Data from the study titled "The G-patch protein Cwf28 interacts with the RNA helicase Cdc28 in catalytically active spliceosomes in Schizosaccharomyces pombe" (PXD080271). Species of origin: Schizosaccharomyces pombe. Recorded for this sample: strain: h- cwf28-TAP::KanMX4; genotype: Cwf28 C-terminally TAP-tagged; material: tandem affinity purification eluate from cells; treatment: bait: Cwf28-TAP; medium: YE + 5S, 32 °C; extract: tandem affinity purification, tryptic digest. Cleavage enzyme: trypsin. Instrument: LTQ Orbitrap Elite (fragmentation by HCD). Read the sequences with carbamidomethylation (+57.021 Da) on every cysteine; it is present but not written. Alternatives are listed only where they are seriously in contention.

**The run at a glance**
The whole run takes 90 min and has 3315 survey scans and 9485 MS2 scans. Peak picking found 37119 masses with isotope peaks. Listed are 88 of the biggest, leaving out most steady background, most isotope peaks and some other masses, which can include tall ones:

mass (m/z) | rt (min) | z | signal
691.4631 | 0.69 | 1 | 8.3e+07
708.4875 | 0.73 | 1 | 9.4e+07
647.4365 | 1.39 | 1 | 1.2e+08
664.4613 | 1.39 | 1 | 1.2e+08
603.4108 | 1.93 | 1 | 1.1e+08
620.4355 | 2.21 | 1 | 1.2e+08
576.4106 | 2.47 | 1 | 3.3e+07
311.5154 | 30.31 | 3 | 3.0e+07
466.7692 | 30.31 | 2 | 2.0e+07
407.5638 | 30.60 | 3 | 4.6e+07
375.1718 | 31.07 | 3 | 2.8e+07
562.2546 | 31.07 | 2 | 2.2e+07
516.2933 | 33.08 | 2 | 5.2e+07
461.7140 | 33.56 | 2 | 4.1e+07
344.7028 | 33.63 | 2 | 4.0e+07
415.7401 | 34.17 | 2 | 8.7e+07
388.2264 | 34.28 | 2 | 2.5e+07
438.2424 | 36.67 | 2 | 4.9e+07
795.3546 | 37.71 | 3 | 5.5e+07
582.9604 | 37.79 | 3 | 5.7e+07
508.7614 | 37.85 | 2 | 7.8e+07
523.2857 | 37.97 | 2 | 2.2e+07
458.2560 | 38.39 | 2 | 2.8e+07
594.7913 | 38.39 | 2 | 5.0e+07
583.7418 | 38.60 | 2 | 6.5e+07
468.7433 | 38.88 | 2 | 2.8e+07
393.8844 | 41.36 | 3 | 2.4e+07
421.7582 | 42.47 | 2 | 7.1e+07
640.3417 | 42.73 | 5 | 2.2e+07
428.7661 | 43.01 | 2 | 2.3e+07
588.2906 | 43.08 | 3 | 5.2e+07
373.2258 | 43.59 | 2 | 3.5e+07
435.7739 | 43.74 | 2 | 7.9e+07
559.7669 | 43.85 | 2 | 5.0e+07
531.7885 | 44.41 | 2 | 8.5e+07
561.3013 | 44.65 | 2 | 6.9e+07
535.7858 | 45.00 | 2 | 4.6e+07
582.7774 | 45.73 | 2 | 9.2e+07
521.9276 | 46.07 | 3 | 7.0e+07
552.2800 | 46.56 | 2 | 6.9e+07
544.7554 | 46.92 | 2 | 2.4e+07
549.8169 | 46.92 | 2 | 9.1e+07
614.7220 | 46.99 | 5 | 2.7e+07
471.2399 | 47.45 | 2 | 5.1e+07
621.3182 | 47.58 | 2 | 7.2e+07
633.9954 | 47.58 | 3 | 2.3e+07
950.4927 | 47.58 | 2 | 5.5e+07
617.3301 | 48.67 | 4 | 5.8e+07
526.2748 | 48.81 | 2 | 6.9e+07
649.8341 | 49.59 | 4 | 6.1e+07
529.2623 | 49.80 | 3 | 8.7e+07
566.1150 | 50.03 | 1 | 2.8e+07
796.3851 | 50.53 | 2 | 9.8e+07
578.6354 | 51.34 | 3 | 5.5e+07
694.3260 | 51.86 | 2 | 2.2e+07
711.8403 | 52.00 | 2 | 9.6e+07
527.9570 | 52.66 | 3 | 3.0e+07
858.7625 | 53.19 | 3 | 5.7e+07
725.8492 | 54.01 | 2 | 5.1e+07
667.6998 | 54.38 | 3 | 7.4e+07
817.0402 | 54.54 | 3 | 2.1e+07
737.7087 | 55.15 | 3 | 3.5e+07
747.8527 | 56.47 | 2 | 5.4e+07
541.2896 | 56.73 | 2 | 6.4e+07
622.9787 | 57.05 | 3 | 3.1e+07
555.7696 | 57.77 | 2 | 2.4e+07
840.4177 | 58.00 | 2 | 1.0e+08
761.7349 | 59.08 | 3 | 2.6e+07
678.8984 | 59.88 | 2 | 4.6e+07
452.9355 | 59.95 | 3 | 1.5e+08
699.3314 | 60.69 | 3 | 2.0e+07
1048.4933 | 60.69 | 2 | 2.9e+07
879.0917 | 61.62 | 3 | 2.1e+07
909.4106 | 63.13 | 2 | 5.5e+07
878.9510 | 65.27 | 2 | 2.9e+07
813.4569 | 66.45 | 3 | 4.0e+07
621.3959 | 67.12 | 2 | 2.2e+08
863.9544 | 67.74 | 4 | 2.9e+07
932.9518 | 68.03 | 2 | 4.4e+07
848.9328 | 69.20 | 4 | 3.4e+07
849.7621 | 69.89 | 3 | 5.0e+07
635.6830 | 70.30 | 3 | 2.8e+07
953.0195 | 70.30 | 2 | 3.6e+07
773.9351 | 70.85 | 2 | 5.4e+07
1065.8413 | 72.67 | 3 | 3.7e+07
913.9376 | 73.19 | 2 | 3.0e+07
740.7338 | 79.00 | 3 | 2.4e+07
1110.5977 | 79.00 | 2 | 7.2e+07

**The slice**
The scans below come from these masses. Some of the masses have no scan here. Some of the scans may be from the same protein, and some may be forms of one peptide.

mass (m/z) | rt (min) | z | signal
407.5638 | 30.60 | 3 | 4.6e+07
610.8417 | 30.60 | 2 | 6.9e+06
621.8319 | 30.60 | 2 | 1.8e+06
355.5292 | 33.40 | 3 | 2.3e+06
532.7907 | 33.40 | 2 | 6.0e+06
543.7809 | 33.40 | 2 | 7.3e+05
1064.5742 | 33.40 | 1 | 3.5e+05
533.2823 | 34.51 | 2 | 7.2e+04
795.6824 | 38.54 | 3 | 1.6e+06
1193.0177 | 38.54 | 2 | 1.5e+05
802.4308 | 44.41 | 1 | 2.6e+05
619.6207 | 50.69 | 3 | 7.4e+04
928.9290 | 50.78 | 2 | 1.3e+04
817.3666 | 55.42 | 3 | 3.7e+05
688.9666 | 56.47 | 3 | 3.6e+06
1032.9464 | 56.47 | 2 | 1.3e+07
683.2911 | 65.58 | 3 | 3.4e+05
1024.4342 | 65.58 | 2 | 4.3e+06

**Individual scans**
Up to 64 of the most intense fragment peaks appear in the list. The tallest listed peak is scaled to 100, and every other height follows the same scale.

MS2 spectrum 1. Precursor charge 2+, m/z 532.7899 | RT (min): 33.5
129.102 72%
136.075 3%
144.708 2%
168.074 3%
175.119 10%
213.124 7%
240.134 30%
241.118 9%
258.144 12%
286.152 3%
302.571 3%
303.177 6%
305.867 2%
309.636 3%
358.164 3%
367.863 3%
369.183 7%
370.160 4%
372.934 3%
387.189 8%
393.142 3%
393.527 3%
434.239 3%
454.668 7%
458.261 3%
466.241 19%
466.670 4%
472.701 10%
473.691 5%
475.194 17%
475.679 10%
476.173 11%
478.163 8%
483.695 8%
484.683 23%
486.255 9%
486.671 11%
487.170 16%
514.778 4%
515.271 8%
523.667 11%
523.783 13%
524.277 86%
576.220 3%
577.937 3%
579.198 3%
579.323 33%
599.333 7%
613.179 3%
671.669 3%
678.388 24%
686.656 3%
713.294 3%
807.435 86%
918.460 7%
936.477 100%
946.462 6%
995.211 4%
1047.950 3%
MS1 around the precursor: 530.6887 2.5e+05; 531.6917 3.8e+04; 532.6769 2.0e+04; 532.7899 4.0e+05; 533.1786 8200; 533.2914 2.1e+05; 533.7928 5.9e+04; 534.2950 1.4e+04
Candidates, best first:
#1 KEEVLYQR: 99%
Marked peaks: y(1)+ at 175.119; y(2)+ at 303.177; y(3)+ at 466.241; y(4)+ at 579.323; y(5)+ at 678.388; y(6)+ at 807.435; y(7)+ at 936.477; b(2)+ at 258.144; b(3)+ at 387.189; b(4)+ at 486.255; b(5)+ at 599.333; y(2)-NH3+ at 286.152; y(7)-H2O+ at 918.460; b(2)-H2O+ at 240.134; b(2)-NH3+ at 241.118; b(3)-NH3+ at 370.160; a(4)+ at 458.261; p-H2O++ at 523.783; p-NH3++ at 524.277; immonium Y at 136.075

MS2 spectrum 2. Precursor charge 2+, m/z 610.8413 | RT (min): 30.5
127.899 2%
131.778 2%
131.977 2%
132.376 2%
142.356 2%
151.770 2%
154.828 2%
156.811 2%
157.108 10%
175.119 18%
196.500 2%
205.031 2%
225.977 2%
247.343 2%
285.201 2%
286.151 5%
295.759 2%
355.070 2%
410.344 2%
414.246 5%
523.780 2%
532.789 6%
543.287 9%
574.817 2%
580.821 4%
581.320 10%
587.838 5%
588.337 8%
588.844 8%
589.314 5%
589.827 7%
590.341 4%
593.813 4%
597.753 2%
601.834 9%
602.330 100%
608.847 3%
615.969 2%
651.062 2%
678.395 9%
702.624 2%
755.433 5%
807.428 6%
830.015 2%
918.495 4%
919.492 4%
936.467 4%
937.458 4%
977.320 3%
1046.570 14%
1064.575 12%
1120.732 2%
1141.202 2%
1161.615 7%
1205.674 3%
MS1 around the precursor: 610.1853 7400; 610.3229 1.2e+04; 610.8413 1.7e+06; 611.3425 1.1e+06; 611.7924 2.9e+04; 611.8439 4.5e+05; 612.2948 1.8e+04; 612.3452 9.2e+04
Relative to scan 1, the neutral mass is about 156.10 Da heavier. Shared peaks include that scan's y(1)+, y(5)+, y(6)+ and y(7)+. Shifted by that mass: scan 1's b(2)+ to 414.246 (b(3)+ here), b(3)+ to 543.287 (b(4)+ here), b(5)+ to 755.433 (b(6)+ here).
Candidates, best first:
#1 RKEEVLYQR: 99%
Marked peaks: y(1)+ at 175.119; y(5)+ at 678.395; y(6)+ at 807.428; y(7)+ at 936.467; y(8)+ at 1064.575; y(8)++ at 532.789; b(2)+ at 285.201; b(3)+ at 414.246; b(4)+ at 543.287; b(6)+ at 755.433; b(7)+ at 918.495; b(8)+ at 1046.570; b(8)++ at 523.780; y(1)-H2O+ at 157.108; y(2)-NH3+ at 286.151; p-H2O++ at 601.834; p-NH3++ at 602.330; b(7)+ iso1 at 919.492

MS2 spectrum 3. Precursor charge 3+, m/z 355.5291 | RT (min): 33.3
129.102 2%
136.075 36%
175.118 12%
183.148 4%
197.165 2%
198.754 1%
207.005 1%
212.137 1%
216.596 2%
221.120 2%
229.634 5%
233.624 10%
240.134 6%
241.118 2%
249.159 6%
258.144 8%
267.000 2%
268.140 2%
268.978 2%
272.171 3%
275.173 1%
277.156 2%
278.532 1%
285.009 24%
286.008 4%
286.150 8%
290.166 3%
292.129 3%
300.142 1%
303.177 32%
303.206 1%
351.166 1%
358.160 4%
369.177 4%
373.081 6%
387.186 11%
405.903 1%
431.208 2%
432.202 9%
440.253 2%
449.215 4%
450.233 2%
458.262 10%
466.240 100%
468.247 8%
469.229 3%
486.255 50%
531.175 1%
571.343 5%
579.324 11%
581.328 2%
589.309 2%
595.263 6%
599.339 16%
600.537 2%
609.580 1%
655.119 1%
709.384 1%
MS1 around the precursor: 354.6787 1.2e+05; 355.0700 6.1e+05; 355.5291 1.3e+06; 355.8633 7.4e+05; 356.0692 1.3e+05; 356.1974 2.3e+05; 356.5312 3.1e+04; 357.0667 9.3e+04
Same neutral mass as scan 1, in a different charge state and at about the same time. Recurring here: that scan's b(2)+, b(3)+, b(4)+, b(5)+, y(1)+, y(2)+, y(3)+ and y(4)+.
Candidates, best first:
#1 KEEVLYQR: 99%
Marked peaks: y(1)+ at 175.118; y(2)+ at 303.177; y(3)+ at 466.240; y(3)++ at 233.624; y(4)+ at 579.324; y(4)++ at 290.166; b(2)+ at 258.144; b(3)+ at 387.186; b(4)+ at 486.255; b(5)+ at 599.339; y(2)-NH3+ at 286.150; y(3)-NH3+ at 449.215; b(2)-H2O+ at 240.134; b(2)-NH3+ at 241.118; b(3)-H2O+ at 369.177; b(4)-H2O+ at 468.247; b(4)-NH3+ at 469.229; b(5)-H2O+ at 581.328; a(4)+ at 458.262; a(5)+ at 571.343; int(LY-CO) at 249.159; int(LY) at 277.156; int(YQ) at 292.129; int(EEV) at 358.160; immonium Y at 136.075

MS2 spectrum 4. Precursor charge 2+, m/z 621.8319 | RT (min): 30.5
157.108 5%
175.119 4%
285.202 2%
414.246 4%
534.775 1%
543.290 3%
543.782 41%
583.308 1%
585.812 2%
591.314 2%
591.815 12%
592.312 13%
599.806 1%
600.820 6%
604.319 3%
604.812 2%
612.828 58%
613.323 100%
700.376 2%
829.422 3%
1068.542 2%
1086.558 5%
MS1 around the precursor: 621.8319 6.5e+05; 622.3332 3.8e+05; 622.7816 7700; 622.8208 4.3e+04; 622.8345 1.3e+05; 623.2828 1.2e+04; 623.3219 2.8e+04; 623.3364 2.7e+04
Candidates, best first: unknown

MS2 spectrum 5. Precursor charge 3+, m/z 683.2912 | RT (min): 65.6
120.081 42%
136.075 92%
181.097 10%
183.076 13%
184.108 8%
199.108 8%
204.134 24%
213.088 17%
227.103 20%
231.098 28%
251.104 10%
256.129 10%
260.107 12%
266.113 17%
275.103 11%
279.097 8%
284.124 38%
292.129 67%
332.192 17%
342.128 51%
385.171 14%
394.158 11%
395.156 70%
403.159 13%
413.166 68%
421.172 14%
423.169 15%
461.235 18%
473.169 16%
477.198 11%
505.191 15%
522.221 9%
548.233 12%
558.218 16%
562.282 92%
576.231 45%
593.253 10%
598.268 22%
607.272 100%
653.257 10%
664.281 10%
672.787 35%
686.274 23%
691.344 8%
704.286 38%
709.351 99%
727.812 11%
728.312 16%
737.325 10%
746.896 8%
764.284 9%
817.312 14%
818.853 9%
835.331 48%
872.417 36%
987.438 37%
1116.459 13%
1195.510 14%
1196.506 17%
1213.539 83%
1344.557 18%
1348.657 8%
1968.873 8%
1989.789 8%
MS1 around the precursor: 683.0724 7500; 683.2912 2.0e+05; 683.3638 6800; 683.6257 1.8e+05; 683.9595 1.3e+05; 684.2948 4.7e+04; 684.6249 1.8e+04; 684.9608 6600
Candidates, best first:
#1 (pyro)-QATEYQMPEDYFTEQGK: 99%
Marked peaks: y(2)+ at 204.134; y(3)+ at 332.192; y(4)+ at 461.235; y(5)+ at 562.282; y(6)+ at 709.351; y(7)+ at 872.417; y(8)+ at 987.438; y(10)+ at 1213.539; y(10)++ at 607.272; y(11)++ at 672.787; b(2)+ at 183.076; b(3)+ at 284.124; b(4)+ at 413.166; b(5)+ at 576.231; b(6)+ at 704.286; b(7)+ at 835.331; y(6)-H2O+ at 691.344; y(10)-H2O+ at 1195.510; y(10)-NH3+ at 1196.506; y(10)-H2O++ at 598.268; y(11)-NH3++ at 664.281; y(12)-H2O++ at 727.812; y(12)-NH3++ at 728.312; b(3)-H2O+ at 266.113; b(4)-H2O+ at 395.156; b(5)-H2O+ at 558.218; b(6)-H2O+ at 686.274; b(7)-H2O+ at 817.312; a(3)+ at 256.129; a(4)+ at 385.171; a(5)+ at 548.233; int(PE-CO) at 199.108; int(TE-H2O) at 213.088; int(PE) at 227.103; int(TE) at 231.098; int(DY-CO) at 251.104; int(QM) at 260.107; int(DY) at 279.097; int(YQ) at 292.129; int(PED) at 342.128; int(TEY) at 394.158; int(EYQ-H2O) at 403.159; int(EYQ) at 421.172; int(YQM) at 423.169; int(MPED) at 473.169; int(PEDY) at 505.191; int(TEYQ) at 522.221; immonium F at 120.081; immonium Y at 136.075

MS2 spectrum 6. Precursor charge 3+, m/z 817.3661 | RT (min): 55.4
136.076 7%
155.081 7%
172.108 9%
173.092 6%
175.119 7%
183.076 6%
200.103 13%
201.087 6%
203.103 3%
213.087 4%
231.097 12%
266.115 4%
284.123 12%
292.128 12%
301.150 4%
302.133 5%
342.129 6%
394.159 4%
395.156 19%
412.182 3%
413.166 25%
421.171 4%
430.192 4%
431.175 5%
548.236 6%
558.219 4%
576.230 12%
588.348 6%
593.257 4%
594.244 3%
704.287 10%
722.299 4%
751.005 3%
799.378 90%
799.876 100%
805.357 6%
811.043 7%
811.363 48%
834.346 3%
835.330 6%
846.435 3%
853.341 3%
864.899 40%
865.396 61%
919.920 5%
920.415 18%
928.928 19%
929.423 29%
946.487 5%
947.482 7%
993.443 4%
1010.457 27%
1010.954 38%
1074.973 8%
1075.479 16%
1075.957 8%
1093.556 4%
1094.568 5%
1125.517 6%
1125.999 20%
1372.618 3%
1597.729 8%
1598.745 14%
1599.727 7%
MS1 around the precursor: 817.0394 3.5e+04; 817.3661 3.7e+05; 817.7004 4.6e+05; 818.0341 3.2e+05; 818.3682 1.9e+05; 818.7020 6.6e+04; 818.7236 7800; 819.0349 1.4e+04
Candidates, best first:
#1 QATEYQMPEDYFTEQ(deam)GKLDR: 95%
Marked peaks: y(1)+ at 175.119; y(5)+ at 588.348; y(7)+ at 846.435; y(8)+ at 947.482; y(9)+ at 1094.568; y(11)+ at 1372.618; y(13)+ at 1598.745; y(13)++ at 799.876; y(14)++ at 865.396; y(15)++ at 929.423; y(16)++ at 1010.954; y(17)++ at 1075.479; y(18)++ at 1125.999; y(18)+++ at 751.005; b(2)+ at 200.103; b(3)+ at 301.150; b(4)+ at 430.192; b(5)+ at 593.257; y(15)-H2O++ at 920.415; b(2)-NH3+ at 183.076; b(3)-NH3+ at 284.123; b(4)-H2O+ at 412.182; b(4)-NH3+ at 413.166; b(5)-NH3+ at 576.230; b(6)-NH3+ at 704.287; b(7)-H2O+ at 834.346; b(7)-NH3+ at 835.330; a(2)+ at 172.108; p-H2O+++ at 811.363; int(AT-H2O) at 155.081; int(AT) at 173.092; int(TE-CO) at 203.103; int(TE-H2O) at 213.087; int(TE) at 231.097; int(YQ) at 292.128; int(ATE) at 302.133; int(PED) at 342.129; int(TEY) at 394.159; int(EYQ) at 421.171; immonium Y at 136.076

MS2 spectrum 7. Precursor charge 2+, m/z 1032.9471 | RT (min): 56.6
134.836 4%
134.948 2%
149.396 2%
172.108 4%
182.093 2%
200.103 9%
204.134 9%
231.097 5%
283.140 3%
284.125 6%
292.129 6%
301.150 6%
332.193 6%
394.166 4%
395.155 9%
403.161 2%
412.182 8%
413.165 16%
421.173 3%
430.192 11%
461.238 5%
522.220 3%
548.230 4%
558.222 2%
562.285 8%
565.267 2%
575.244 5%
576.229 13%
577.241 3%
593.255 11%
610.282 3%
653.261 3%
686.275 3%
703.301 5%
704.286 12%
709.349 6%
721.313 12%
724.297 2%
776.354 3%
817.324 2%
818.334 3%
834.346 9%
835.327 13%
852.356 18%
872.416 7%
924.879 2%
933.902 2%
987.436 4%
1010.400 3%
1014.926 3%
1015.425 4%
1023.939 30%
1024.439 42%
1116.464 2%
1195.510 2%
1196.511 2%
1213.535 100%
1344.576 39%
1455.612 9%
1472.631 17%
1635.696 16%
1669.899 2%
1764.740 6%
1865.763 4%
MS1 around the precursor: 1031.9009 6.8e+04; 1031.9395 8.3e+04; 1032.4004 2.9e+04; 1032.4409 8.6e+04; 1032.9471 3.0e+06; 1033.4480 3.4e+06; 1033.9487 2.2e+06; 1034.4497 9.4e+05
Relative to scan 5, this peptide measures about 17.03 Da heavier. The peaks in common include that scan's y(2)+, y(3)+, y(4)+, y(5)+, y(6)+, y(7)+, y(8)+ and y(10)+. Moved by the same mass: scan 5's b(2)+ to 200.103, b(3)+ to 301.150, b(4)+ to 430.192, b(5)+ to 593.255, b(6)+ to 721.313.
Candidates, best first:
#1 QATEYQMPEDYFTEQGK: 99%
Marked peaks: y(2)+ at 204.134; y(3)+ at 332.193; y(4)+ at 461.238; y(5)+ at 562.285; y(6)+ at 709.349; y(7)+ at 872.416; y(8)+ at 987.436; y(10)+ at 1213.535; y(11)+ at 1344.576; y(12)+ at 1472.631; y(13)+ at 1635.696; y(14)+ at 1764.740; b(2)+ at 200.103; b(3)+ at 301.150; b(4)+ at 430.192; b(5)+ at 593.255; b(6)+ at 721.313; b(7)+ at 852.356; y(10)-NH3+ at 1196.511; y(12)-NH3+ at 1455.612; y(15)-NH3++ at 924.879; b(2)-H2O+ at 182.093; b(3)-H2O+ at 283.140; b(3)-NH3+ at 284.125; b(4)-H2O+ at 412.182; b(4)-NH3+ at 413.165; b(5)-H2O+ at 575.244; b(5)-NH3+ at 576.229; b(6)-H2O+ at 703.301; b(6)-NH3+ at 704.286; b(7)-H2O+ at 834.346; b(7)-NH3+ at 835.327; a(2)+ at 172.108; p-H2O++ at 1023.939; p-NH3++ at 1024.439; int(TE) at 231.097; int(YQ) at 292.129; int(EYQ-H2O) at 403.161; int(EYQ) at 421.173; int(TEYQ) at 522.220

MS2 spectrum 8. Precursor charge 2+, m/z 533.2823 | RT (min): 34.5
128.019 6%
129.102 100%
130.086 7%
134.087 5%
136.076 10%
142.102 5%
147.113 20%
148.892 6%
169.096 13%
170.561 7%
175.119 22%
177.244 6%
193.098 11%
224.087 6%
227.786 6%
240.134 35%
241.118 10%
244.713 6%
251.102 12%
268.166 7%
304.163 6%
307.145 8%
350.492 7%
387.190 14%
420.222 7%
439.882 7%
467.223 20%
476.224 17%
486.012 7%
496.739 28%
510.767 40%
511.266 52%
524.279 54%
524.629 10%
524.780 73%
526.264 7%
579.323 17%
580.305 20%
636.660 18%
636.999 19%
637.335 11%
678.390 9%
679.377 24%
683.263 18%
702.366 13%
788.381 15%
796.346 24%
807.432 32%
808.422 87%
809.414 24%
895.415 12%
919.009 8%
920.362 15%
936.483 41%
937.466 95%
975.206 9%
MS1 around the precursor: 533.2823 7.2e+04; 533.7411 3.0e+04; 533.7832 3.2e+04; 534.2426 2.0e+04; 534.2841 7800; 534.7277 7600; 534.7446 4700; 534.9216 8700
Compared with scan 3, the neutral mass is about 0.98 Da heavier. Recurring here: that scan's b(3)+ and y(1)+. Moved by the same mass: that scan's y(2)+ to 304.163, y(3)+ to 467.223, y(4)+ to 580.305.
Candidates, best first:
#1 KEEVLYQ(deam)R: 99%
Marked peaks: y(1)+ at 175.119; y(2)+ at 304.163; y(3)+ at 467.223; y(4)+ at 580.305; y(5)+ at 679.377; y(6)+ at 808.422; y(7)+ at 937.466; b(3)+ at 387.190; b(2)-H2O+ at 240.134; b(2)-NH3+ at 241.118; p-H2O++ at 524.279; immonium Y at 136.076

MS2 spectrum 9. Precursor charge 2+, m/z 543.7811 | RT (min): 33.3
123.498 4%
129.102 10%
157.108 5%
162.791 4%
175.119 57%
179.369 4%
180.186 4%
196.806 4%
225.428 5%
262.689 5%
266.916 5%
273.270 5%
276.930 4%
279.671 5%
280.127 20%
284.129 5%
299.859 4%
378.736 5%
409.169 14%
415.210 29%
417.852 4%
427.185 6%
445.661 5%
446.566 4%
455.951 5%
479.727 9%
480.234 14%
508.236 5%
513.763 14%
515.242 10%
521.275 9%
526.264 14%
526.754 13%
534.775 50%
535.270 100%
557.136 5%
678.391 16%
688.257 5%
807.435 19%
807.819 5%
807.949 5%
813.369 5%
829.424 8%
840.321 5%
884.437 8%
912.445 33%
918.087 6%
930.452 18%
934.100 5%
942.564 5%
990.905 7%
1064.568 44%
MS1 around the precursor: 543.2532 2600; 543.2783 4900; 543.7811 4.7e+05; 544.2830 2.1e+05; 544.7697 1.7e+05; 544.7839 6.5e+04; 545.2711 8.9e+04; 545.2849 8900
Compared with scan 3, the neutral mass is about 21.98 Da heavier. Shared peaks include scan 3's y(1)+. Shifted by that mass: scan 3's b(2)+ to 280.127, b(3)+ to 409.169, b(4)+ to 508.236.
Candidates, best first:
#1 KEEVLYQR and a sodium ion in place of a proton (+21.982 Da), position not fixed by the fragments: 90%
Marked peaks: y(1)+ at 175.119; y(5)+ at 678.391; y(6)+ at 807.435; b(2)+ at 280.127; b(3)+ at 409.169; b(4)+ at 508.236; b(7)+ at 912.445; y(1)-H2O+ at 157.108; p-H2O++ at 534.775; p-NH3++ at 535.270

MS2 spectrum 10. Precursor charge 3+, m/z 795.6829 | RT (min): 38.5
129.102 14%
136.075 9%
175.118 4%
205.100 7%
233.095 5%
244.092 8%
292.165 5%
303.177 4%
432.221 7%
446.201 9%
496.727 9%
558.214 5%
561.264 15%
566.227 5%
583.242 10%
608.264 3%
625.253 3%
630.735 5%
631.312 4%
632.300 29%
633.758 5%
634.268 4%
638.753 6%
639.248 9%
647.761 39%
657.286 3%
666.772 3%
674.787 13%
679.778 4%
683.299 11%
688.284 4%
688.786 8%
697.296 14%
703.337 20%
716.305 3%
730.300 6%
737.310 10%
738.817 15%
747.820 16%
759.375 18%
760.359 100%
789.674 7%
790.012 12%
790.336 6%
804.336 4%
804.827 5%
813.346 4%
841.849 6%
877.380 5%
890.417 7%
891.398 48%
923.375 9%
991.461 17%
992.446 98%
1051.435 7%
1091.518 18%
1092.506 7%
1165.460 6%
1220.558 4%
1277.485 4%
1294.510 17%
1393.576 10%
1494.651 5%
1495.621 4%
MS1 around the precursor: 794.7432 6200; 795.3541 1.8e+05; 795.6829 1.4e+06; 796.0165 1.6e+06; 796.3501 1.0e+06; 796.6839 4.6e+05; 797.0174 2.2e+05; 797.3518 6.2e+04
Candidates, best first:
#1 YKDSNEGEQNEVTMGAAEQ(deam)QR: 90%
#2 YKDSNEGEQNEVTMGAAEQQ(deam)R: 5%
Too few site-determining ions to place the modification firmly.
Marked peaks (first sequence): y(1)+ at 175.118; y(2)+ at 303.177; y(3)+ at 432.221; y(4)+ at 561.264; y(5)+ at 632.300; y(6)+ at 703.337; y(7)+ at 760.359; y(8)+ at 891.398; y(8)++ at 446.201; y(9)+ at 992.446; y(9)++ at 496.727; y(10)+ at 1091.518; y(11)+ at 1220.558; b(2)+ at 292.165; b(5)+ at 608.264; b(6)+ at 737.310; b(8)+ at 923.375; b(9)+ at 1051.435; b(10)+ at 1165.460; b(10)++ at 583.242; b(11)+ at 1294.510; b(11)++ at 647.761; b(12)+ at 1393.576; b(12)++ at 697.296; b(13)+ at 1494.651; b(13)++ at 747.820; b(14)++ at 813.346; b(15)++ at 841.849; b(16)++ at 877.380; b(11)-NH3+ at 1277.485; b(11)-H2O++ at 638.753; b(11)-NH3++ at 639.248; b(12)-H2O++ at 688.284; b(12)-NH3++ at 688.786; b(13)-H2O++ at 738.817; b(14)-H2O++ at 804.336; b(14)-NH3++ at 804.827; p-H2O+++ at 789.674; p-NH3+++ at 790.012; int(TM-CO) at 205.100; int(TM) at 233.095; int(NE) at 244.092; immonium Y at 136.075

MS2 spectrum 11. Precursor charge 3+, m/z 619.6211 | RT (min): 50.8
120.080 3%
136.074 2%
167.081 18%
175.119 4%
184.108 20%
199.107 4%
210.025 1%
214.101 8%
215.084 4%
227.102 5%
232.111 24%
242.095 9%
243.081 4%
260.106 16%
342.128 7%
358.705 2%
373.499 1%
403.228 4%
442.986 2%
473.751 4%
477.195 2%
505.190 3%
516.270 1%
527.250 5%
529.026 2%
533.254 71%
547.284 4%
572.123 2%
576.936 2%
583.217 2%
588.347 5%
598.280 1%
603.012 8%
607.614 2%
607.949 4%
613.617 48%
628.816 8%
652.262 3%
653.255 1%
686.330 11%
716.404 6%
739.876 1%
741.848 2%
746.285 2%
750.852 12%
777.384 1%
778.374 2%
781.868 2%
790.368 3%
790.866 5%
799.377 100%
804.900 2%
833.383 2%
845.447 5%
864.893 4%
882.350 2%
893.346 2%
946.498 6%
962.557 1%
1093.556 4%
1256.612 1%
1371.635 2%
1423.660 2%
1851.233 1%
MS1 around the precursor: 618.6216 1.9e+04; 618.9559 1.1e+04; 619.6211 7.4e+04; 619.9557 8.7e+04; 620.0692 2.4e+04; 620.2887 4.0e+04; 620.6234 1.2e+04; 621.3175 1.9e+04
Candidates, best first:
#1 QMPEDYFTEQGKLDR: 99%
Marked peaks: y(1)+ at 175.119; y(3)+ at 403.228; y(5)+ at 588.347; y(6)+ at 716.404; y(6)++ at 358.705; y(7)+ at 845.447; y(8)+ at 946.498; y(8)++ at 473.751; y(9)+ at 1093.556; y(9)++ at 547.284; y(10)+ at 1256.612; y(10)++ at 628.816; y(11)++ at 686.330; y(12)++ at 750.852; y(13)++ at 799.377; y(13)+++ at 533.254; y(14)++ at 864.893; y(14)+++ at 576.936; b(2)+ at 260.106; y(12)-H2O++ at 741.848; y(13)-H2O++ at 790.368; y(13)-NH3++ at 790.866; b(2)-H2O+ at 242.095; b(2)-NH3+ at 243.081; b(5)-H2O+ at 583.217; b(6)-H2O+ at 746.285; b(7)-H2O+ at 893.346; a(2)+ at 232.111; p-H2O+++ at 613.617; int(PE-CO) at 199.107; int(PE) at 227.102; int(PED) at 342.128; int(PEDY) at 505.190; int(PEDYF) at 652.262; immonium F at 120.080; immonium Y at 136.074

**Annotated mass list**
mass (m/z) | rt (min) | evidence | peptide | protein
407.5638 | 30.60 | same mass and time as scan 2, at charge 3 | RKEEVLYQR | cdc28
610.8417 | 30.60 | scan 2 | RKEEVLYQR | cdc28
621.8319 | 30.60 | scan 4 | no label | -
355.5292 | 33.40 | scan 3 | KEEVLYQR | cdc28
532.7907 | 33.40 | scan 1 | KEEVLYQR | cdc28
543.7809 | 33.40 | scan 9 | KEEVLYQR + a sodium ion in place of a proton (+21.982 Da) (site open) | cdc28
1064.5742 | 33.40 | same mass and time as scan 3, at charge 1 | KEEVLYQR | cdc28
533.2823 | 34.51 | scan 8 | KEEVLYQ(deam)R | cdc28
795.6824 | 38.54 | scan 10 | YKDSNEGEQNEVTMGAAEQ(deam)QR (site uncertain) | cdc28
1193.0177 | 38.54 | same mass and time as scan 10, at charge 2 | YKDSNEGEQNEVTMGAAEQ(deam)QR (site uncertain) | cdc28
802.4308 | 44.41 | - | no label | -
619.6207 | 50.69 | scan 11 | QMPEDYFTEQGKLDR | cdc28
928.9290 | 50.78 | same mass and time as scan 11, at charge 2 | QMPEDYFTEQGKLDR | cdc28
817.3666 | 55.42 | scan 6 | QATEYQMPEDYFTEQ(deam)GKLDR | cdc28
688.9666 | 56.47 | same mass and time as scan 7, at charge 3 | QATEYQMPEDYFTEQGK | cdc28
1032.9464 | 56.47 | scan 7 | QATEYQMPEDYFTEQGK | cdc28
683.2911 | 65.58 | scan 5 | (pyro)-QATEYQMPEDYFTEQGK | cdc28
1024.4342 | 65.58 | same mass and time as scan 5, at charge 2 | (pyro)-QATEYQMPEDYFTEQGK | cdc28

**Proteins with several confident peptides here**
- Scans 1, 2, 3, 5, 6, 7, 8, 9, 10 and 11: 6 peptides of Pre-mRNA-splicing factor ATP-dependent RNA helicase-like protein cdc28 (cdc28, Q10752). These scans cover residues 298-317 and 319-348 of its 1055 residues.